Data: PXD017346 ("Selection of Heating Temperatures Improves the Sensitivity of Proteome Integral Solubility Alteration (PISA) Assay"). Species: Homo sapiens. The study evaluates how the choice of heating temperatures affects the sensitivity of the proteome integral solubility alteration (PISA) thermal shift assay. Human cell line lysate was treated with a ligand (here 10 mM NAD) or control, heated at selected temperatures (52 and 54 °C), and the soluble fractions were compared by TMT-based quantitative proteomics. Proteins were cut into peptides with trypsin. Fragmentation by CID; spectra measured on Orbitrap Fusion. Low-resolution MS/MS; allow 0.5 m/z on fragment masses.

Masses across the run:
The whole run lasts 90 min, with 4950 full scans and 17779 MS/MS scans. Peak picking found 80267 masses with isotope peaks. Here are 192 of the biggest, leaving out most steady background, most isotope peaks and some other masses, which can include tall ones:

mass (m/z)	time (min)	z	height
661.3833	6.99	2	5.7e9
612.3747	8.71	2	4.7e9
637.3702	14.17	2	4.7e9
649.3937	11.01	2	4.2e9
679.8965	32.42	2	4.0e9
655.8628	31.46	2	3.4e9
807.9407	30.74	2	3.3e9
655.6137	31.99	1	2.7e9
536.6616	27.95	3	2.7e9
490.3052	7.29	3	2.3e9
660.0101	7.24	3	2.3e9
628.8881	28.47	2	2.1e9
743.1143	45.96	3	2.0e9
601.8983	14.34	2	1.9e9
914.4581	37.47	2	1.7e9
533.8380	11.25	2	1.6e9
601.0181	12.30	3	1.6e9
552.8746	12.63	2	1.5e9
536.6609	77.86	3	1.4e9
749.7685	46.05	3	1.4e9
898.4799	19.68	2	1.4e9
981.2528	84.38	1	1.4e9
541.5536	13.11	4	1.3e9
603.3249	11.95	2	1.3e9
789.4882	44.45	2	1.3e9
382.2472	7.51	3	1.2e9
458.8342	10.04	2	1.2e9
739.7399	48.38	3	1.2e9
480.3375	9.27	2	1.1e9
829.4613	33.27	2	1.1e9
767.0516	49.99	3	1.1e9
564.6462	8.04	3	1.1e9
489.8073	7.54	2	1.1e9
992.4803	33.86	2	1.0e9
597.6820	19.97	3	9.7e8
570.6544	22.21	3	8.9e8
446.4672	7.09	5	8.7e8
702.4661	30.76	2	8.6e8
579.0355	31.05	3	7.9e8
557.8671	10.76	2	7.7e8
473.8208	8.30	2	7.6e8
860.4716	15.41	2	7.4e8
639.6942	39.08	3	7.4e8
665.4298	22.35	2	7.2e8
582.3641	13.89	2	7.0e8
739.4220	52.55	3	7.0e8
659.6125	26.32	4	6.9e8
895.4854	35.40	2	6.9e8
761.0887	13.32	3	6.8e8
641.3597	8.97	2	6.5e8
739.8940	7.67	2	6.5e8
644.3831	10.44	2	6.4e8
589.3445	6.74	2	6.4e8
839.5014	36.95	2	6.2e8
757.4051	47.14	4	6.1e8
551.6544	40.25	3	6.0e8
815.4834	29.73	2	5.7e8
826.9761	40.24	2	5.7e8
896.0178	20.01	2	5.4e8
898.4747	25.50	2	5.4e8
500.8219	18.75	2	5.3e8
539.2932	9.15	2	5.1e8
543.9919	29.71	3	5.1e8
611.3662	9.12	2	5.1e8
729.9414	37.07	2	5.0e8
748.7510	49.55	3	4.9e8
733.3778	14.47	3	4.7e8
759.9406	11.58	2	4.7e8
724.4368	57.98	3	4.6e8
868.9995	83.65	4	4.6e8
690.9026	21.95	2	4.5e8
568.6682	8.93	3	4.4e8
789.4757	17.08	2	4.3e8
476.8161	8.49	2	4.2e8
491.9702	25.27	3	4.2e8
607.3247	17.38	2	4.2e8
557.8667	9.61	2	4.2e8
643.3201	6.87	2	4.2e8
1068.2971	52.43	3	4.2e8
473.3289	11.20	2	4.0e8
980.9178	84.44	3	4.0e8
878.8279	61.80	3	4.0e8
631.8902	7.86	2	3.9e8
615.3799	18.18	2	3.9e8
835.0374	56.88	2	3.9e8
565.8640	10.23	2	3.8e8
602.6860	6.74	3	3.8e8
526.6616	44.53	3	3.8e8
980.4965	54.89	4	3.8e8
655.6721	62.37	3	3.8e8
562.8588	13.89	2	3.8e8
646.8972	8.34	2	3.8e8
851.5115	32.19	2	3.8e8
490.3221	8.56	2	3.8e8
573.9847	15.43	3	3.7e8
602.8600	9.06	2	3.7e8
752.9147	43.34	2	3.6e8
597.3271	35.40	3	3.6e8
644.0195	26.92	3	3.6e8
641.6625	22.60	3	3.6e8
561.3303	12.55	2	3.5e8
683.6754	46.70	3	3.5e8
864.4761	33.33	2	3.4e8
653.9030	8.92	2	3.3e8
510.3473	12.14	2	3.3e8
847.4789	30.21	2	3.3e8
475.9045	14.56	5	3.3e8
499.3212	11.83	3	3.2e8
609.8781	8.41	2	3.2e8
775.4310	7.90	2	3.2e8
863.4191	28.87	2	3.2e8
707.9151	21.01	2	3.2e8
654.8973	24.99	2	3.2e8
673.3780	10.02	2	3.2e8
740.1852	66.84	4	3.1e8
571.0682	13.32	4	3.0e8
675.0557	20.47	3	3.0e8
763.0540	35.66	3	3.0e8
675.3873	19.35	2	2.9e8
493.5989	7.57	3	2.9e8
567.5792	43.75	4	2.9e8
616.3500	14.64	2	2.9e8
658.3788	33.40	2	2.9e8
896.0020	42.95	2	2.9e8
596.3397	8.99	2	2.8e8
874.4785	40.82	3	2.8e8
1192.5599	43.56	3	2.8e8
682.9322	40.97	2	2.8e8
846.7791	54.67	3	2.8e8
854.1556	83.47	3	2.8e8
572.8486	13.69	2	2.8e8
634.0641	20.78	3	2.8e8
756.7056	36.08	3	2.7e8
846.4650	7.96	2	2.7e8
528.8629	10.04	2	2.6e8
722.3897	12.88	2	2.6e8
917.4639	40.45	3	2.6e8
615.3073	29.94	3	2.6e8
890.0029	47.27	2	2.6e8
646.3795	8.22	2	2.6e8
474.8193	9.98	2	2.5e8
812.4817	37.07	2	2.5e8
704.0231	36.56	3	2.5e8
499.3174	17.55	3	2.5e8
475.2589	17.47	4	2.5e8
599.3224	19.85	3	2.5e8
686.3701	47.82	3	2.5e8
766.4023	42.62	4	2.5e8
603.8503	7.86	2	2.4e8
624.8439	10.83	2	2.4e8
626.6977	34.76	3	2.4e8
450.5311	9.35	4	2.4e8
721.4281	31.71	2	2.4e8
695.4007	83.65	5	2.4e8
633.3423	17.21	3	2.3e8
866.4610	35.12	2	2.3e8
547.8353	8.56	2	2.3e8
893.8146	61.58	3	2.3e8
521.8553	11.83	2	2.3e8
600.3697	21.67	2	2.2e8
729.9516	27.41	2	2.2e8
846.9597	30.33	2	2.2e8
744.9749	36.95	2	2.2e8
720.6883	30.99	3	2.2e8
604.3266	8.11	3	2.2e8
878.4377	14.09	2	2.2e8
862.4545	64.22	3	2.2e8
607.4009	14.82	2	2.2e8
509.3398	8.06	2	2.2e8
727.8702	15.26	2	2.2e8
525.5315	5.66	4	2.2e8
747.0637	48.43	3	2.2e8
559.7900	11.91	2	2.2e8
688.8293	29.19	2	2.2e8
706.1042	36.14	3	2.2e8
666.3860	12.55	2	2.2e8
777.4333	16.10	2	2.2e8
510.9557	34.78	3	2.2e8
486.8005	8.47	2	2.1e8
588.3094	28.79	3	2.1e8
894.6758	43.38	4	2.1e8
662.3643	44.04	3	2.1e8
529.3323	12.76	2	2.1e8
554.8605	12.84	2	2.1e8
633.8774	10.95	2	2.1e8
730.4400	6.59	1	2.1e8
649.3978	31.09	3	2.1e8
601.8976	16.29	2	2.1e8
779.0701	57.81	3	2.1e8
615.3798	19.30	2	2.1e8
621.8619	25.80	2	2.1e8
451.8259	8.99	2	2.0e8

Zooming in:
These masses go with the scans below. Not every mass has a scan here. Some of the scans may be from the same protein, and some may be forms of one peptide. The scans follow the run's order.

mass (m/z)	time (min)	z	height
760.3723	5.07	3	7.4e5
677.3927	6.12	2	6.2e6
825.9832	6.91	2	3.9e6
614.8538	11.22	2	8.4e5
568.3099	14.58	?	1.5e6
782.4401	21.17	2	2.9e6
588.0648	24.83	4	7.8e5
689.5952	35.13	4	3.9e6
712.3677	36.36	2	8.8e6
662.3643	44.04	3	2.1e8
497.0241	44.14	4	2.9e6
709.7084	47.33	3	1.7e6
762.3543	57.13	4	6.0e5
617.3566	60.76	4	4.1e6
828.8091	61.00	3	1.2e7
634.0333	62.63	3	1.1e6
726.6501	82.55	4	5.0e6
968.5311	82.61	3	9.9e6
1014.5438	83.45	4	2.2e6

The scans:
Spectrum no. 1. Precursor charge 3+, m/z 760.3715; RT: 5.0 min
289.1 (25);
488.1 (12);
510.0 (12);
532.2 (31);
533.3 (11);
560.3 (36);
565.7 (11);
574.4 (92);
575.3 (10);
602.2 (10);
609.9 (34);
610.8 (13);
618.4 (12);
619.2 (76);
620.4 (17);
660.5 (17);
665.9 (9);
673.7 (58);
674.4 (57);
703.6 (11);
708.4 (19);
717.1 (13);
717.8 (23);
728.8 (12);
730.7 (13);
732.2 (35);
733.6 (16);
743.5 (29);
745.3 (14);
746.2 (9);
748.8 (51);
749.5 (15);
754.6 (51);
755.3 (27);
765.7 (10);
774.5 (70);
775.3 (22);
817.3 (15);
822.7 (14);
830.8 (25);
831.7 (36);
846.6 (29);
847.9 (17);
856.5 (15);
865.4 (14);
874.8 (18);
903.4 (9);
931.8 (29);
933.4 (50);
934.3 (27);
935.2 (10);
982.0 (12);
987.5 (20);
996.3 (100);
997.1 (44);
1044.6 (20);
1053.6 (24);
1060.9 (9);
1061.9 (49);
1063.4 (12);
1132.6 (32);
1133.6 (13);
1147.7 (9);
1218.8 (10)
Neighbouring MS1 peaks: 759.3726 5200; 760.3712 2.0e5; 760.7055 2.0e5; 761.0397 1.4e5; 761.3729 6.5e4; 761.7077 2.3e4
Peak assignments:
289.1: y2
532.2: y5
619.2: y6
732.2: y7
846.6: y8
933.4: y9
1132.6: y11
660.5: b3
510.0: b7^2+
1147.7: b8
574.4: b8^2+
1218.8: b9
609.9: b9^2+
673.7: b10^2+
717.8: b11^2+
774.5: b12^2+
830.8: b13^2+
874.8: b14^2+
996.3: b17^2+
602.2: y6-17
708.4: b11-18^2+
903.4: b15^2+ or a6
754.6: precursor-18^3+
533.3: y5 13C
620.4: y6 13C
934.3: y9 13C
1133.6: y11 13C
Best candidate: [TMT6plex]-RNC[Carbamidomethyl]LGTSEAQSNLSGGENR 0.99
From: Grainyhead-like protein 2 homolog (GRHL2, Q6ISB3)

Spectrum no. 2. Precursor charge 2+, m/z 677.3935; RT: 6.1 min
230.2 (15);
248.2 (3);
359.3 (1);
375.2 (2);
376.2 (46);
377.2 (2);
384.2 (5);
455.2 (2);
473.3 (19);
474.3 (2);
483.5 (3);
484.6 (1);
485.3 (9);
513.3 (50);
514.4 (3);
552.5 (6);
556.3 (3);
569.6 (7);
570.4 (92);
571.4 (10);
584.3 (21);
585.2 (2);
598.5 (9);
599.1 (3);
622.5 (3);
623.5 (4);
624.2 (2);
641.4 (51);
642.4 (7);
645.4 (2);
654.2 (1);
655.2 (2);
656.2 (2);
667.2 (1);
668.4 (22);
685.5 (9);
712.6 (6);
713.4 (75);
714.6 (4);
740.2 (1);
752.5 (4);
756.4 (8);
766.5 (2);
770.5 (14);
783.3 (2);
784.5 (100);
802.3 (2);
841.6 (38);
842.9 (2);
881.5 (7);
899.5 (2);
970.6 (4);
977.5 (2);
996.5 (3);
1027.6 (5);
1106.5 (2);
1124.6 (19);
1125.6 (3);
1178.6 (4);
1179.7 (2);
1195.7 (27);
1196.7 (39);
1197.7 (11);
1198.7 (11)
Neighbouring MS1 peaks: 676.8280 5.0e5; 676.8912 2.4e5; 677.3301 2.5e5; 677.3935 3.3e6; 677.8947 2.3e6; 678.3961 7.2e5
Peak assignments:
376.2: y1
473.3: y2
570.4: y3
641.4: y4
770.5: y5
841.6: y6
970.6: y7
1027.6: y8
384.2: b2
513.3: b3
584.3: b4
713.4: b5
784.5: b6
881.5: b7
455.2: y2-18
552.5: y3-18
623.5: y4-18
752.5: y5-18
485.3: a3
556.3: a4
685.5: a5
756.4: a6
668.4: precursor-18^2+
377.2: y1 13C
474.3: y2 13C
571.4: y3 13C
585.2: b4 13C
642.4: y4 13C
714.6: b5 13C
Best candidate: [TMT6plex]-PGEAEAPPK[TMT6plex] 0.99
From: BAG family molecular chaperone regulator 3 (BAG3, O95817)

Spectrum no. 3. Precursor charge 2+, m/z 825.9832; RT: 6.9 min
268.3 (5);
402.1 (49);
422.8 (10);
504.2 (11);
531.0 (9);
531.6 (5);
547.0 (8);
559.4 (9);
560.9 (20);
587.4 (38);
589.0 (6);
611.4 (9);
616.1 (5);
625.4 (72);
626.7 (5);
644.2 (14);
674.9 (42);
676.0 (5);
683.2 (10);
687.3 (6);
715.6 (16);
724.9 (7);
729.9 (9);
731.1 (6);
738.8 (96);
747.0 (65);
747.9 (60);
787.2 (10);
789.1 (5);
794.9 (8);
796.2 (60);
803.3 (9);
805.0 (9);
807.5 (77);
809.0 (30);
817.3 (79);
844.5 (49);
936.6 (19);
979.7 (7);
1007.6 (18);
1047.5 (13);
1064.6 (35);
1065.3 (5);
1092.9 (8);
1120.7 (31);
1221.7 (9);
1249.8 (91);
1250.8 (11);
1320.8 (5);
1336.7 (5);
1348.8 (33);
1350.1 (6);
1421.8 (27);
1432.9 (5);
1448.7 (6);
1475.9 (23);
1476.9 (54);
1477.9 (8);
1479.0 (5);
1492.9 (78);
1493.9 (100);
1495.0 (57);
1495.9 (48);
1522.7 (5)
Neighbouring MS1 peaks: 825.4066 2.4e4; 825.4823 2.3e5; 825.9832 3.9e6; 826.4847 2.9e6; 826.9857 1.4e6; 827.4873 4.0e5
Peak assignments:
402.1: y3
807.5: y6
936.6: y7
1064.6: y8
587.4: b1
715.6: b2
844.5: b3
1007.6: b4
1120.7: b5
560.9: b5^2+
1249.8: b6
625.4: b6^2+
1348.8: b7
674.9: b7^2+
1476.9: b8
1047.5: y8-17
559.4: a1
979.7: a4
1221.7: a6
1320.8: a7
817.3: precursor-18^2+
1250.8: b6 13C
1477.9: b8 13C
Best candidate: [TMT6plex]-K[TMT6plex]QEYLEVQR 0.99
From: Hepatocyte growth factor-regulated tyrosine kinase substrate (HGS, O14964)

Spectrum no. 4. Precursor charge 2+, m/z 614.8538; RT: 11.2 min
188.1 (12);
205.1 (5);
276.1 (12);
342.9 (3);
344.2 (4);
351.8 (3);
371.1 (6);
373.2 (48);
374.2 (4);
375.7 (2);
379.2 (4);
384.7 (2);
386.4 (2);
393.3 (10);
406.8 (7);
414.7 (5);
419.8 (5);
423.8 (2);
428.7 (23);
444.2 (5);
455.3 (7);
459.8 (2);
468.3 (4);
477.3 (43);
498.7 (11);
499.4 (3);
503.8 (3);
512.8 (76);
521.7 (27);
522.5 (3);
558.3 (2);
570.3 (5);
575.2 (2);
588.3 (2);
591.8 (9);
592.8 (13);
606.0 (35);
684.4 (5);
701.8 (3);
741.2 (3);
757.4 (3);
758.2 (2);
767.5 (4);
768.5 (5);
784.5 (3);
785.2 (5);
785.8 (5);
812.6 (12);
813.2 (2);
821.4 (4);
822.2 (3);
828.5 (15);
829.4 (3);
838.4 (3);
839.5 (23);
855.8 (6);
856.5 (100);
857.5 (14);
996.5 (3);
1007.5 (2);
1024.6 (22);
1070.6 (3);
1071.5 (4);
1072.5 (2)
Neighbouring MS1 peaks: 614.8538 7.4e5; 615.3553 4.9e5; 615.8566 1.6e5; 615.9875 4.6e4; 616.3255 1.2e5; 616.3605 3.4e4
Peak assignments:
205.1: y1
276.1: y2
373.2: y3
444.2: y4
386.4: b1
499.4: b2
570.3: b3
684.4: b4
393.3: b5^2+
856.5: b6
428.7: b6^2+
477.3: b7^2+
1024.6: b8
512.8: b8^2+
188.1: y1-17
767.5: b5-18
768.5: b5-17
838.4: b6-18
839.5: b6-17
1007.5: b8-17
828.5: a6
606.0: precursor-18^2+
374.2: y3 13C
857.5: b6 13C
Best candidate: [TMT6plex]-RLANTAPAW 0.99
From: SWI/SNF-related matrix-associated actin-dependent regulator of chromatin subfamily B member 1 (SMARCB1, Q12824)

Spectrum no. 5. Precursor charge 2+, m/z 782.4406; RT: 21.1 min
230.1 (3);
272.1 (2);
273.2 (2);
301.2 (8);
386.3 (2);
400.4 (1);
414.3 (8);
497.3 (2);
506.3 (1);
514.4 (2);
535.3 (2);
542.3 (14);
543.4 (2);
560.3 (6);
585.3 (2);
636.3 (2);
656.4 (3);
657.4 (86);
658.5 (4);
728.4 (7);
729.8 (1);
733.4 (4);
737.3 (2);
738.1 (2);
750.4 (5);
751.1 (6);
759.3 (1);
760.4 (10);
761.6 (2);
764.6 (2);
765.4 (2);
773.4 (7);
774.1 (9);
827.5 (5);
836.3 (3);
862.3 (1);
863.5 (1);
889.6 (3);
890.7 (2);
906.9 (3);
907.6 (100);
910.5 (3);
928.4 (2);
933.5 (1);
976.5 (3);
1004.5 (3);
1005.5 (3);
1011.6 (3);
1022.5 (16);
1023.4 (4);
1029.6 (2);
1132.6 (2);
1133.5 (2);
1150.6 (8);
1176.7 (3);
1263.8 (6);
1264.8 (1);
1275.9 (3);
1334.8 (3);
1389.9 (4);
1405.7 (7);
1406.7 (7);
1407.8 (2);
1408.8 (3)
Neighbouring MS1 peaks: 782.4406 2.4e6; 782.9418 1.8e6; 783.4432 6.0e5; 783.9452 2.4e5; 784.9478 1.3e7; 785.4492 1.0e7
Peak assignments:
535.3: y4
636.3: y5
907.6: y8
1022.5: y9
1150.6: y10
1263.8: y11
301.2: b1
414.3: b2
542.3: b3
657.4: b4
728.4: b5
827.5: b6
928.4: b7
1029.6: b8
1176.7: b9
1275.9: b10
1389.9: b11
889.6: y8-18
1004.5: y9-18
1132.6: y10-18
1133.5: y10-17
910.5: b7-18
1011.6: b8-18
386.3: a2
514.4: a3
773.4: precursor-18^2+
543.4: b3 13C
658.5: b4 13C
890.7: y8-18 13C
1023.4: y9 13C
1264.8: y11 13C
Best candidate: [TMT6plex]-ALQN[Deamidated]AVTTFVNR 0.99
From: Hepatocyte growth factor-regulated tyrosine kinase substrate (HGS, O14964)

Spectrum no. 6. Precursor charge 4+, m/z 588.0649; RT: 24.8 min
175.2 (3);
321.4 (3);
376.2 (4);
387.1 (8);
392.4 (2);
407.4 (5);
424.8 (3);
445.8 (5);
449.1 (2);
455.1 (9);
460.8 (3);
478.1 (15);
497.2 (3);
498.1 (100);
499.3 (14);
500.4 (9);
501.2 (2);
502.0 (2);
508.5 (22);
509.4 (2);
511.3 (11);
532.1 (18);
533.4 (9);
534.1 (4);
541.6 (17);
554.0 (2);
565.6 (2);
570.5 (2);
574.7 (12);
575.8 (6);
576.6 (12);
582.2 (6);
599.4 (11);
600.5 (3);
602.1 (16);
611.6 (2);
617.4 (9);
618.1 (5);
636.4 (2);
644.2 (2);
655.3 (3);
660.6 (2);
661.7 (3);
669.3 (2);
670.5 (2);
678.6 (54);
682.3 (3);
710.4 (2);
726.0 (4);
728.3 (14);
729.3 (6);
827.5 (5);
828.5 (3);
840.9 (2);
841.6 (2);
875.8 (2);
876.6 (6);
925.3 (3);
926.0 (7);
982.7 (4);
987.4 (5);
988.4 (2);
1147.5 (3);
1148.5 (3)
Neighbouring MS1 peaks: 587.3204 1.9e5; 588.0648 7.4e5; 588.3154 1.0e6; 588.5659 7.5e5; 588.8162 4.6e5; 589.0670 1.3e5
Peak assignments:
175.2: y1
387.1: y3
599.4: y5
728.3: y6
827.5: y7
987.4: y8
1147.5: y9
574.7: y9^2+
678.6: y11^2+
498.1: b7^2+
602.1: b9^2+
455.1: b10^3+
508.5: b11^3+
541.6: b12^3+
617.4: b14^3+
710.4: y6-18
600.5: y5 13C
729.3: y6 13C
828.5: y7 13C
988.4: y8 13C
1148.5: y9 13C
Best candidate: [TMT6plex]-RGIIPLDAHC[Carbamidomethyl]C[Carbamidomethyl]VEVLPDR 0.99
From: Differentially expressed in FDCP 6 homolog (DEF6, Q9H4E7)

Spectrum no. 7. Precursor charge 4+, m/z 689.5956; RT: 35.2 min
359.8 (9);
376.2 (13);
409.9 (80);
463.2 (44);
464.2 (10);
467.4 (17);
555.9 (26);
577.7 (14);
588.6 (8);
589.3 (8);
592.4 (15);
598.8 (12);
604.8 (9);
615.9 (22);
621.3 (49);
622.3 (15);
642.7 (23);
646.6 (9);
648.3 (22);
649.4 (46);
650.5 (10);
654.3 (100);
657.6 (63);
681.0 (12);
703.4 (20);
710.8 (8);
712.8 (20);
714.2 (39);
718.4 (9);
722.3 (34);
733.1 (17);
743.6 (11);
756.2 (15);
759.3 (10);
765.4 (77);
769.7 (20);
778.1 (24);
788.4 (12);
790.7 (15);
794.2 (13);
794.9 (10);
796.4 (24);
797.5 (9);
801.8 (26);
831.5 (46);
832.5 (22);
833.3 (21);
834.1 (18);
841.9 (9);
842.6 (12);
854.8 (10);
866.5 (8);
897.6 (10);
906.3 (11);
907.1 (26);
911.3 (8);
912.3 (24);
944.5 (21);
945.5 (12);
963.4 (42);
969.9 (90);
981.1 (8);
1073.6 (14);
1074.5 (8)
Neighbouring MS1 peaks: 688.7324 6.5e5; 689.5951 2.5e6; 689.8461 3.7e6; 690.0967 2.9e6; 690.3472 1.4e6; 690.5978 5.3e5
Peak assignments:
376.2: y1
463.2: y2
592.4: y3
649.4: y4
796.4: y5
467.4: y6^2+
657.6: y9^2+
714.2: y10^2+
778.1: y11^2+
841.9: y12^2+
963.4: y14^2+
621.3: b3
718.4: b4
831.5: b5
944.5: b6
722.3: b10^2+
1073.6: b7 or b16-18^2+
622.3: b3 13C
650.5: y4 13C
797.5: y5 13C
832.5: b5 13C
945.5: b6 13C
Best candidate: [TMT6plex]-DFEPILEQQIHQDDFGESK[TMT6plex] + a sodium ion in place of a proton (+21.982 Da) (site open) 0.90
From: Elongator complex protein 1 (ELP1, O95163)

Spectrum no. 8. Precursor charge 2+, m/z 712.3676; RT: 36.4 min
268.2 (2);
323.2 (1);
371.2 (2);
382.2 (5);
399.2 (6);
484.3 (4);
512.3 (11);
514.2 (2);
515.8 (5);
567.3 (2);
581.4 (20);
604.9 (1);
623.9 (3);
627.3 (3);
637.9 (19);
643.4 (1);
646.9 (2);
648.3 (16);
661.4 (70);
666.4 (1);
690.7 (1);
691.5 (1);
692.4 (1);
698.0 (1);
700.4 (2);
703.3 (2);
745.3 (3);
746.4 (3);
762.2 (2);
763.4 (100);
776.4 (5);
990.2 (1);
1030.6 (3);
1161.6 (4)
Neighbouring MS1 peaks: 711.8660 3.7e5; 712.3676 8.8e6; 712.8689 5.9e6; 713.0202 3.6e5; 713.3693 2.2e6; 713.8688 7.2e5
Peak assignments:
661.4: y6
776.4: y7
648.3: b3
763.4: b4
1030.6: b7
515.8: b7^2+
1161.6: b8
581.4: b8^2+
637.9: b9^2+
745.3: b4-18
Best candidate: [TMT6plex]-RFDDPGLMLM 0.99
From: X-ray repair cross-complementing protein 6 (XRCC6, P12956)

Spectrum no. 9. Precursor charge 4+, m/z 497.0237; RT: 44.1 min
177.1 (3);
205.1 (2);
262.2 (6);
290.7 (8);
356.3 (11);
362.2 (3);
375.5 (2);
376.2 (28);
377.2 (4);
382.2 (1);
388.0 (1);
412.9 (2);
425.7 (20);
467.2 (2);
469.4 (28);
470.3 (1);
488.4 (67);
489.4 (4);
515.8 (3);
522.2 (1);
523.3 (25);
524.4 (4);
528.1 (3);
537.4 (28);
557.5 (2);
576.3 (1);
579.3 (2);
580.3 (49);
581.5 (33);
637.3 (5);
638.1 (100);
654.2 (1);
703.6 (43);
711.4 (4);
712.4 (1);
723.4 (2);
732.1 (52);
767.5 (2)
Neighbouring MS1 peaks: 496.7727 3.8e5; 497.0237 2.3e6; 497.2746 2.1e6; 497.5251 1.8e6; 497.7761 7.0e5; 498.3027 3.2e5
Peak assignments:
376.2: y1
523.3: y2
262.2: y2^2+
580.3: y3
290.7: y3^2+
711.4: y4
356.3: y4^2+
412.9: y5^2+
515.8: b7^2+
638.1: b9^2+
703.6: b10^2+
732.1: b11^2+
377.2: y1 13C
524.4: y2 13C
712.4: y4 13C
Best candidate: [TMT6plex]-RFDDPGLMLMGFK[TMT6plex] 0.99
From: X-ray repair cross-complementing protein 6 (XRCC6, P12956)

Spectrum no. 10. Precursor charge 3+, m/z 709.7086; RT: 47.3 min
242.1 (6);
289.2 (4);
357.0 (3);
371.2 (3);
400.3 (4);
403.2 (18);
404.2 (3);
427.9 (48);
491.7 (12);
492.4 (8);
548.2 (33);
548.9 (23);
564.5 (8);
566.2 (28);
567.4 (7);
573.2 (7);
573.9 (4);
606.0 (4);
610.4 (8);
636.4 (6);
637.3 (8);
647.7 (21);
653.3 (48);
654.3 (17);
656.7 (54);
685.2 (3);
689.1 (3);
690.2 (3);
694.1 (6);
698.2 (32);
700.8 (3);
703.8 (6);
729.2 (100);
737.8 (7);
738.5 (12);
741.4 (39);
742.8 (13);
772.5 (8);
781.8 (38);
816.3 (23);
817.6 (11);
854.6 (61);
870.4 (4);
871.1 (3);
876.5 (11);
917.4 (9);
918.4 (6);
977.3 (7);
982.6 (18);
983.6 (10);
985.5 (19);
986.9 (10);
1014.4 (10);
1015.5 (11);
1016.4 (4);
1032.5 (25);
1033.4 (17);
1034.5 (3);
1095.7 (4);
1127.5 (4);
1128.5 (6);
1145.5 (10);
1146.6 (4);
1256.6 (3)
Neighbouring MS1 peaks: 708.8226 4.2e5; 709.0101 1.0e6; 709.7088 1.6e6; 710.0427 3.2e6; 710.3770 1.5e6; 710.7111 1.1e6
Peak assignments:
289.2: y2
403.2: y3
566.2: y4
653.3: y5
816.3: y6
917.4: y7
1032.5: y8
1145.5: y9
573.2: y9^2+
637.3: y10^2+
400.3: b2
610.4: b4
741.4: b5
854.6: b6
427.9: b6^2+
982.6: b7
1095.7: b8
606.0: b9^2+
656.7: b10^2+
737.8: b11^2+
781.8: b12^2+
636.4: y5-17
1014.4: y8-18
1127.5: y9-18
1128.5: y9-17
564.5: y9-18^2+
647.7: b10-18^2+
772.5: b12-18^2+
548.2: y4-18 or b8^2+
404.2: y3 13C
567.4: y4 13C
654.3: y5 13C
918.4: y7 13C
983.6: b7 13C
1033.4: y8 13C
1146.6: y9 13C
Best candidate: [TMT6plex]-GLPLMIQIDTYSYNNR 0.99
From: Grainyhead-like protein 2 homolog (GRHL2, Q6ISB3)

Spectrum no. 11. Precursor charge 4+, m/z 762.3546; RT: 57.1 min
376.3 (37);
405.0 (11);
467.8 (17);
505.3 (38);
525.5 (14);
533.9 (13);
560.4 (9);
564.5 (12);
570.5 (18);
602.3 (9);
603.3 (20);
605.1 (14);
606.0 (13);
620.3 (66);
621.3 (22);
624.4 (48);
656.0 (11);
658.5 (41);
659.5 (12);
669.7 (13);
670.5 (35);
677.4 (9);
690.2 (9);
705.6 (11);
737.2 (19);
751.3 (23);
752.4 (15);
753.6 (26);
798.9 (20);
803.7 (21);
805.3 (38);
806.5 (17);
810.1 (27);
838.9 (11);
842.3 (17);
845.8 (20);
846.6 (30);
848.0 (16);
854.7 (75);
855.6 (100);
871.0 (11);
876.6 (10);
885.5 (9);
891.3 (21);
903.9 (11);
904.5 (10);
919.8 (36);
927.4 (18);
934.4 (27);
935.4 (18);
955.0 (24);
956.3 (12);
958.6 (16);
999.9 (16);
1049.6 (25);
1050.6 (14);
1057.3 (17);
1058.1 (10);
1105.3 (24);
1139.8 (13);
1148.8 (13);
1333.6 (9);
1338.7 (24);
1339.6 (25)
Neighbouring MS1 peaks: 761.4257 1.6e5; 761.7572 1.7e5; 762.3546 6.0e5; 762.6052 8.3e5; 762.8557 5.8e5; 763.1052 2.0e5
Peak assignments:
376.3: y1
505.3: y2
620.3: y3
751.3: y4
570.5: y7^2+
677.4: y9^2+
854.7: y12^2+
919.8: y13^2+
999.9: y14^2+
1057.3: y15^2+
658.5: b4
805.3: b5
934.4: b6
1049.6: b7
1338.7: b9
903.9: b13^2+
1105.3: b16^2+
1148.8: b17^2+
602.3: y3-18
603.3: y3-17
621.3: y3 13C
659.5: b4 13C
935.4: b6 13C
1050.6: b7 13C
1339.6: b9 13C
Best candidate: [TMT6plex]-DLSLFEDC[Carbamidomethyl]EPEELTDWSMDEK[TMT6plex] 0.99
From: Ligand-dependent nuclear receptor corepressor-like protein (LCORL, Q8N3X6)

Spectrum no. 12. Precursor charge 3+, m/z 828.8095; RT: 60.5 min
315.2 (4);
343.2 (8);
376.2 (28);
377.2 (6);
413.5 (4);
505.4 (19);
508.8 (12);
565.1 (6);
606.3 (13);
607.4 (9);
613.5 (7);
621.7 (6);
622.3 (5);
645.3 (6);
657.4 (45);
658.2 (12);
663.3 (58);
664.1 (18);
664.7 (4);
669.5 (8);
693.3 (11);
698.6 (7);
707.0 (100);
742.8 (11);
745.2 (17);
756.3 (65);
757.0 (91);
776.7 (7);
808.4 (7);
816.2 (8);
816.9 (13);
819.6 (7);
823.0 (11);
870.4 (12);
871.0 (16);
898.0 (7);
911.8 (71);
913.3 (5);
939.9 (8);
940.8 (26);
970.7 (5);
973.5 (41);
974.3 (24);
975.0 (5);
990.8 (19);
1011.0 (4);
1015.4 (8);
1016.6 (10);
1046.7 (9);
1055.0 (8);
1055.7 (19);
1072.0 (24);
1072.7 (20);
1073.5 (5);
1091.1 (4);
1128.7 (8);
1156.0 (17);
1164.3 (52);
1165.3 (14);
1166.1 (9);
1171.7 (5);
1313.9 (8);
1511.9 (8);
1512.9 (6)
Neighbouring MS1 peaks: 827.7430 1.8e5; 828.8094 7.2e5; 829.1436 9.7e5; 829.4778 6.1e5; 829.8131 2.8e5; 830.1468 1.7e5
Peak assignments:
376.2: y1
505.4: y2
606.3: y3
663.3: y4
973.5: y6
1072.7: y7
1171.7: y8
870.4: y13^2+
1015.4: y16^2+
1072.0: y17^2+
343.2: b1
745.2: b5
1016.6: b7
508.8: b7^2+
1313.9: b10
657.4: b10^2+
707.0: b11^2+
1511.9: b12
756.3: b12^2+
911.8: b14^2+
939.9: b15^2+
990.8: b16^2+
1055.0: b17^2+
645.3: y4-18
808.4: y5-18
669.5: y10-18^2+
315.2: a1
823.0: precursor-18^3+
377.2: y1 13C
974.3: y6 13C
1512.9: b12 13C
Best candidate: [TMT6plex]-IISSDRDLLAVVFYGTEK[TMT6plex] 0.99
From: X-ray repair cross-complementing protein 6 (XRCC6, P12956)

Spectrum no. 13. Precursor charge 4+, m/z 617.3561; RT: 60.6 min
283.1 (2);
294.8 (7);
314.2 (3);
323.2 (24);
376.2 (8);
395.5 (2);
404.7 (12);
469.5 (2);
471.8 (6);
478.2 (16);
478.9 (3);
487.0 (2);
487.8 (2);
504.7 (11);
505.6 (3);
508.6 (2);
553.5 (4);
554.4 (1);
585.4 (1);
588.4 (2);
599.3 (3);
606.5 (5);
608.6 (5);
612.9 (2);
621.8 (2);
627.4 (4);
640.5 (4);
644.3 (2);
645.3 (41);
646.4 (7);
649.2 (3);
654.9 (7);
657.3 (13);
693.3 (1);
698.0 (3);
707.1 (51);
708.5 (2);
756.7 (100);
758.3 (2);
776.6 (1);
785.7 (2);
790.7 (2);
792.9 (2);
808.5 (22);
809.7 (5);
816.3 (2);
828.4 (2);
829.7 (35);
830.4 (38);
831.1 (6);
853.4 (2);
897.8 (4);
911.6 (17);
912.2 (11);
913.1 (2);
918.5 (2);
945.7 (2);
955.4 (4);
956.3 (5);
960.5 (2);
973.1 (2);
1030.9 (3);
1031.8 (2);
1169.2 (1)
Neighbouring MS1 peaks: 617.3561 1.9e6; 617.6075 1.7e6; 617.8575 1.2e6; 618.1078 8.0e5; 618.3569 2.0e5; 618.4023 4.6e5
Relative to scan 12, this peptide measures about 18.01 Da lighter. Recurring here: scan 12's b10^2+, b11^2+, b12^2+, b14^2+ and y1. Shifted by that mass: that scan's y3 to 588.4, y4 to 645.3, y6 to 955.4.
Peak assignments:
376.2: y1
588.4: y3
294.8: y3^2+
645.3: y4
323.2: y4^2+
808.5: y5
404.7: y5^2+
955.4: y6
478.2: y6^2+
621.8: b9^2+
657.3: b10^2+
707.1: b11^2+
756.7: b12^2+
830.4: b13^2+
911.6: b14^2+
627.4: y4-18
646.4: y4 13C
Best candidate: [TMT6plex]-IISSDRDLLAVVFYGT[Dehydrated]EK[TMT6plex] 0.60 / [TMT6plex]-IISSDRDLLAVVFYGTE[Dehydrated]K[TMT6plex] 0.30
From: X-ray repair cross-complementing protein 6 (XRCC6, P12956)

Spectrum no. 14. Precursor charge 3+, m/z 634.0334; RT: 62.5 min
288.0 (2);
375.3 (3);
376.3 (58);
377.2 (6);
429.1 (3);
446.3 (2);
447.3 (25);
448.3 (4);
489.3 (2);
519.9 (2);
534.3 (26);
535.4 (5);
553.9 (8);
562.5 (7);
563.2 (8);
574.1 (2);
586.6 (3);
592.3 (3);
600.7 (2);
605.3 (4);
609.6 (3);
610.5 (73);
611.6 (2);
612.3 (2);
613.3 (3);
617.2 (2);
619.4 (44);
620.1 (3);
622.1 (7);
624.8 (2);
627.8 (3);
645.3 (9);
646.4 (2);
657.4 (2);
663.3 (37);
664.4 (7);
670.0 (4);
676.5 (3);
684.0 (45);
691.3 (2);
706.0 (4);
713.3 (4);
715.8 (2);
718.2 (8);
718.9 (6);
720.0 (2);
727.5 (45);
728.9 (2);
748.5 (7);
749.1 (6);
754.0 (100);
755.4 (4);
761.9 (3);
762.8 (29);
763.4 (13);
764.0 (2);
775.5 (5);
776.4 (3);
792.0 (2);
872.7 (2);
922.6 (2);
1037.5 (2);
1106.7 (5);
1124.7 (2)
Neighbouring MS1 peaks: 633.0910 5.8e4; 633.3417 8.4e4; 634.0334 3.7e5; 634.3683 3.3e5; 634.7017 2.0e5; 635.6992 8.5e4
Peak assignments:
376.3: y1
447.3: y2
534.3: y3
663.3: y4
676.5: b4
775.5: b5
922.6: b6
1037.5: b7
1124.7: b8
619.4: b9^2+
684.0: b10^2+
727.5: b11^2+
762.8: b12^2+
645.3: y4-18
610.5: b9-18^2+
718.2: b11-18^2+
754.0: b12-18^2+
563.2: y8^2+ or b8^2+
377.2: y1 13C
448.3: y2 13C
535.4: y3 13C
664.4: y4 13C
Best candidate: [TMT6plex]-SIFVVFDSIESAK[TMT6plex] 0.99
From: Lupus La protein (SSB, P05455)

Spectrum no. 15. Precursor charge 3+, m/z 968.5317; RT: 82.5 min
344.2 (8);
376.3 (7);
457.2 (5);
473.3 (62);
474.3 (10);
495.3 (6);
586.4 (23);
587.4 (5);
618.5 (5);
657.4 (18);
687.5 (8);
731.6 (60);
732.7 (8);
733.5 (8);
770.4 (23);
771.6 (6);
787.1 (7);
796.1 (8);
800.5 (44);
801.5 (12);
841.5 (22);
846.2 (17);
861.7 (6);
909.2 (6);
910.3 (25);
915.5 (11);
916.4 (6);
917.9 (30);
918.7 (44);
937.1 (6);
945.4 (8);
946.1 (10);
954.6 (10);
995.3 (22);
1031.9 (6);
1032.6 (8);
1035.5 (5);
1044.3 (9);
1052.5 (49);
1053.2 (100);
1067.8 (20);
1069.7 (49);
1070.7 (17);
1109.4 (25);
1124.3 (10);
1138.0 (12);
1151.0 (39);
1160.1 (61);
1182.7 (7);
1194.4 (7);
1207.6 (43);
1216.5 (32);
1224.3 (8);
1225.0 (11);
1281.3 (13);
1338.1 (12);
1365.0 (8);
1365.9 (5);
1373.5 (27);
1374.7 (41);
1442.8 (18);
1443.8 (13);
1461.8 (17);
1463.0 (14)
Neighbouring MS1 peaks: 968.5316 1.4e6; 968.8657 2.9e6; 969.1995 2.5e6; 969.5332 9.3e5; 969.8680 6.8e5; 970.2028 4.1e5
Peak assignments:
376.3: y1
473.3: y2
586.4: y3
687.5: y4
800.5: y5
915.5: y6
1461.8: y11
731.6: y11^2+
796.1: y12^2+
861.7: y13^2+
917.9: y14^2+
1031.9: y16^2+
1067.8: y17^2+
1124.3: y18^2+
1224.3: y20^2+
344.2: b1
457.2: b2
657.4: b4
841.5: b6
954.6: b7
1069.7: b8
1182.7: b9
1442.8: b11
846.2: b13^2+
910.3: b14^2+
945.4: b15^2+
995.3: b16^2+
1052.5: b17^2+
1109.4: b18^2+
1216.5: b20^2+
787.1: y12-18^2+
909.2: y14-18^2+
770.4: b5 or b12^2+
1160.1: y19^2+ or b19^2+
474.3: y2 13C
587.4: y3 13C
801.5: y5 13C
916.4: y6 13C
1070.7: b8 13C
1443.8: b11 13C
1463.0: y11 13C
Best candidate: [TMT6plex]-NLEALALDLMEPEQAVDLTLPK[TMT6plex] with a sodium ion in place of a proton (+21.982 Da); the site is not settled 0.90
From: X-ray repair cross-complementing protein 6 (XRCC6, P12956)

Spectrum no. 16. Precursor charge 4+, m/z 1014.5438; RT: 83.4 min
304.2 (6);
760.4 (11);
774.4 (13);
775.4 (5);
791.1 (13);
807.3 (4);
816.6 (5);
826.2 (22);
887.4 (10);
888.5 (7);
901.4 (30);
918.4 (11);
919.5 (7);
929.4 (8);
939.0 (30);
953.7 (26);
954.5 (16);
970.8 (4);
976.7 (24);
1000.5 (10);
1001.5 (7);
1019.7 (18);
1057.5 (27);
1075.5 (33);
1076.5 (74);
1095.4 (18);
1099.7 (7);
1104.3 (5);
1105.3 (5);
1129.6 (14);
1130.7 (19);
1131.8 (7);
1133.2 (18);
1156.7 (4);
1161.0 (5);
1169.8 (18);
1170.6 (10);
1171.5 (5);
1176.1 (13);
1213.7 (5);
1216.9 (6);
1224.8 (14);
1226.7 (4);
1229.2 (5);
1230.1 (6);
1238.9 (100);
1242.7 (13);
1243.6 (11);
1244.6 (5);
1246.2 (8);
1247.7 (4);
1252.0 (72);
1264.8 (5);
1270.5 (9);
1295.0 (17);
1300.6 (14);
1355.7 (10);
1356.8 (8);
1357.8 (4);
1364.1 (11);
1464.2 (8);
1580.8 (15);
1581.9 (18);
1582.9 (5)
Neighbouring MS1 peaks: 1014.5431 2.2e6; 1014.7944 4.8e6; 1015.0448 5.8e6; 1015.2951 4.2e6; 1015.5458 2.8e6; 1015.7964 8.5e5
Peak assignments:
304.2: y2
774.4: y6
887.4: y7
1000.5: y8
1129.6: y9
1242.7: y10
1355.7: y11
1580.8: y13
791.1: y13^2+
1075.5: y18^2+
1176.1: y31^3+
953.7: b16^2+
1169.8: b20^2+
1464.2: b25^2+
1247.7: y21-18^2+
1213.7: b10-17
1229.2: b21-18^2+
775.4: y6 13C
888.5: y7 13C
1001.5: y8 13C
1243.6: y10 13C
1581.9: y13 13C
Best candidate: [TMT6plex]-GRSITNDSAVLSLFQSIN[Deamidated]GM[Oxidation]HPQLLELLNQLDER 0.45 / [TMT6plex]-GRSITNDSAVLSLFQSINGM[Oxidation]HPQLLELLNQLDER with an M+1 precursor 0.35 / something unlisted 0.20
From: Hepatocyte growth factor-regulated tyrosine kinase substrate (HGS, O14964)

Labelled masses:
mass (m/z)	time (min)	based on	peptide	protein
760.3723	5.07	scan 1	[TMT6plex]-RNC[Carbamidomethyl]LGTSEAQSNLSGGENR	GRHL2
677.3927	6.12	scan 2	[TMT6plex]-PGEAEAPPK[TMT6plex]	BAG3
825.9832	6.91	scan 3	[TMT6plex]-K[TMT6plex]QEYLEVQR	HGS
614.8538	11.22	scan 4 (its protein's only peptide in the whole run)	[TMT6plex]-RLANTAPAW	SMARCB1 (rests on one peptide)
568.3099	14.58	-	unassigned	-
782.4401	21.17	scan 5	[TMT6plex]-ALQN[Deamidated]AVTTFVNR	HGS
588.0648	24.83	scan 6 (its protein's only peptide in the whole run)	[TMT6plex]-RGIIPLDAHC[Carbamidomethyl]C[Carbamidomethyl]VEVLPDR	DEF6 (rests on one peptide)
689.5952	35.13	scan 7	[TMT6plex]-DFEPILEQQIHQDDFGESK[TMT6plex] + a sodium ion in place of a proton (+21.982 Da) (site open)	ELP1
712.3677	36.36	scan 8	[TMT6plex]-RFDDPGLMLM	XRCC6
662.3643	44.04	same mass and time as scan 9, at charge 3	[TMT6plex]-RFDDPGLMLMGFK[TMT6plex]	XRCC6
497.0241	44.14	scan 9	[TMT6plex]-RFDDPGLMLMGFK[TMT6plex]	XRCC6
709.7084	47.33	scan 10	[TMT6plex]-GLPLMIQIDTYSYNNR	GRHL2
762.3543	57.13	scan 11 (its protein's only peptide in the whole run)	[TMT6plex]-DLSLFEDC[Carbamidomethyl]EPEELTDWSMDEK[TMT6plex]	LCORL (rests on one peptide)
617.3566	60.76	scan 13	[TMT6plex]-IISSDRDLLAVVFYGT[Dehydrated]EK[TMT6plex] (site uncertain)	XRCC6
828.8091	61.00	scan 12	[TMT6plex]-IISSDRDLLAVVFYGTEK[TMT6plex]	XRCC6
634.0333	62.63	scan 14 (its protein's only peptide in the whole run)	[TMT6plex]-SIFVVFDSIESAK[TMT6plex]	SSB (rests on one peptide)
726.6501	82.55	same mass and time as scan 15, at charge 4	[TMT6plex]-NLEALALDLMEPEQAVDLTLPK[TMT6plex] + a sodium ion in place of a proton (+21.982 Da) (site open)	XRCC6
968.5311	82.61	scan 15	[TMT6plex]-NLEALALDLMEPEQAVDLTLPK[TMT6plex] with a sodium ion in place of a proton (+21.982 Da) (unlocalised)	XRCC6
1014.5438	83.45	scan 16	[TMT6plex]-GRSITNDSAVLSLFQSIN[Deamidated]GM[Oxidation]HPQLLELLNQLDER (uncertain)	HGS

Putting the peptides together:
- Scans 1 and 10: 2 peptides of Grainyhead-like protein 2 homolog (GRHL2, Q6ISB3). These scans cover residues 95-113 and 386-401 of its 625 residues.
- Scans 3, 5 and 16: 3 peptides of Hepatocyte growth factor-regulated tyrosine kinase substrate (HGS, O14964). These scans cover residues 411-422, 430-463 and 521-529 of its 777 residues.
- Scans 8, 9, 12, 13 and 15: 4 peptides of X-ray repair cross-complementing protein 6 (XRCC6, P12956). These scans cover residues 75-92, 339-351 and 489-510 of its 609 residues.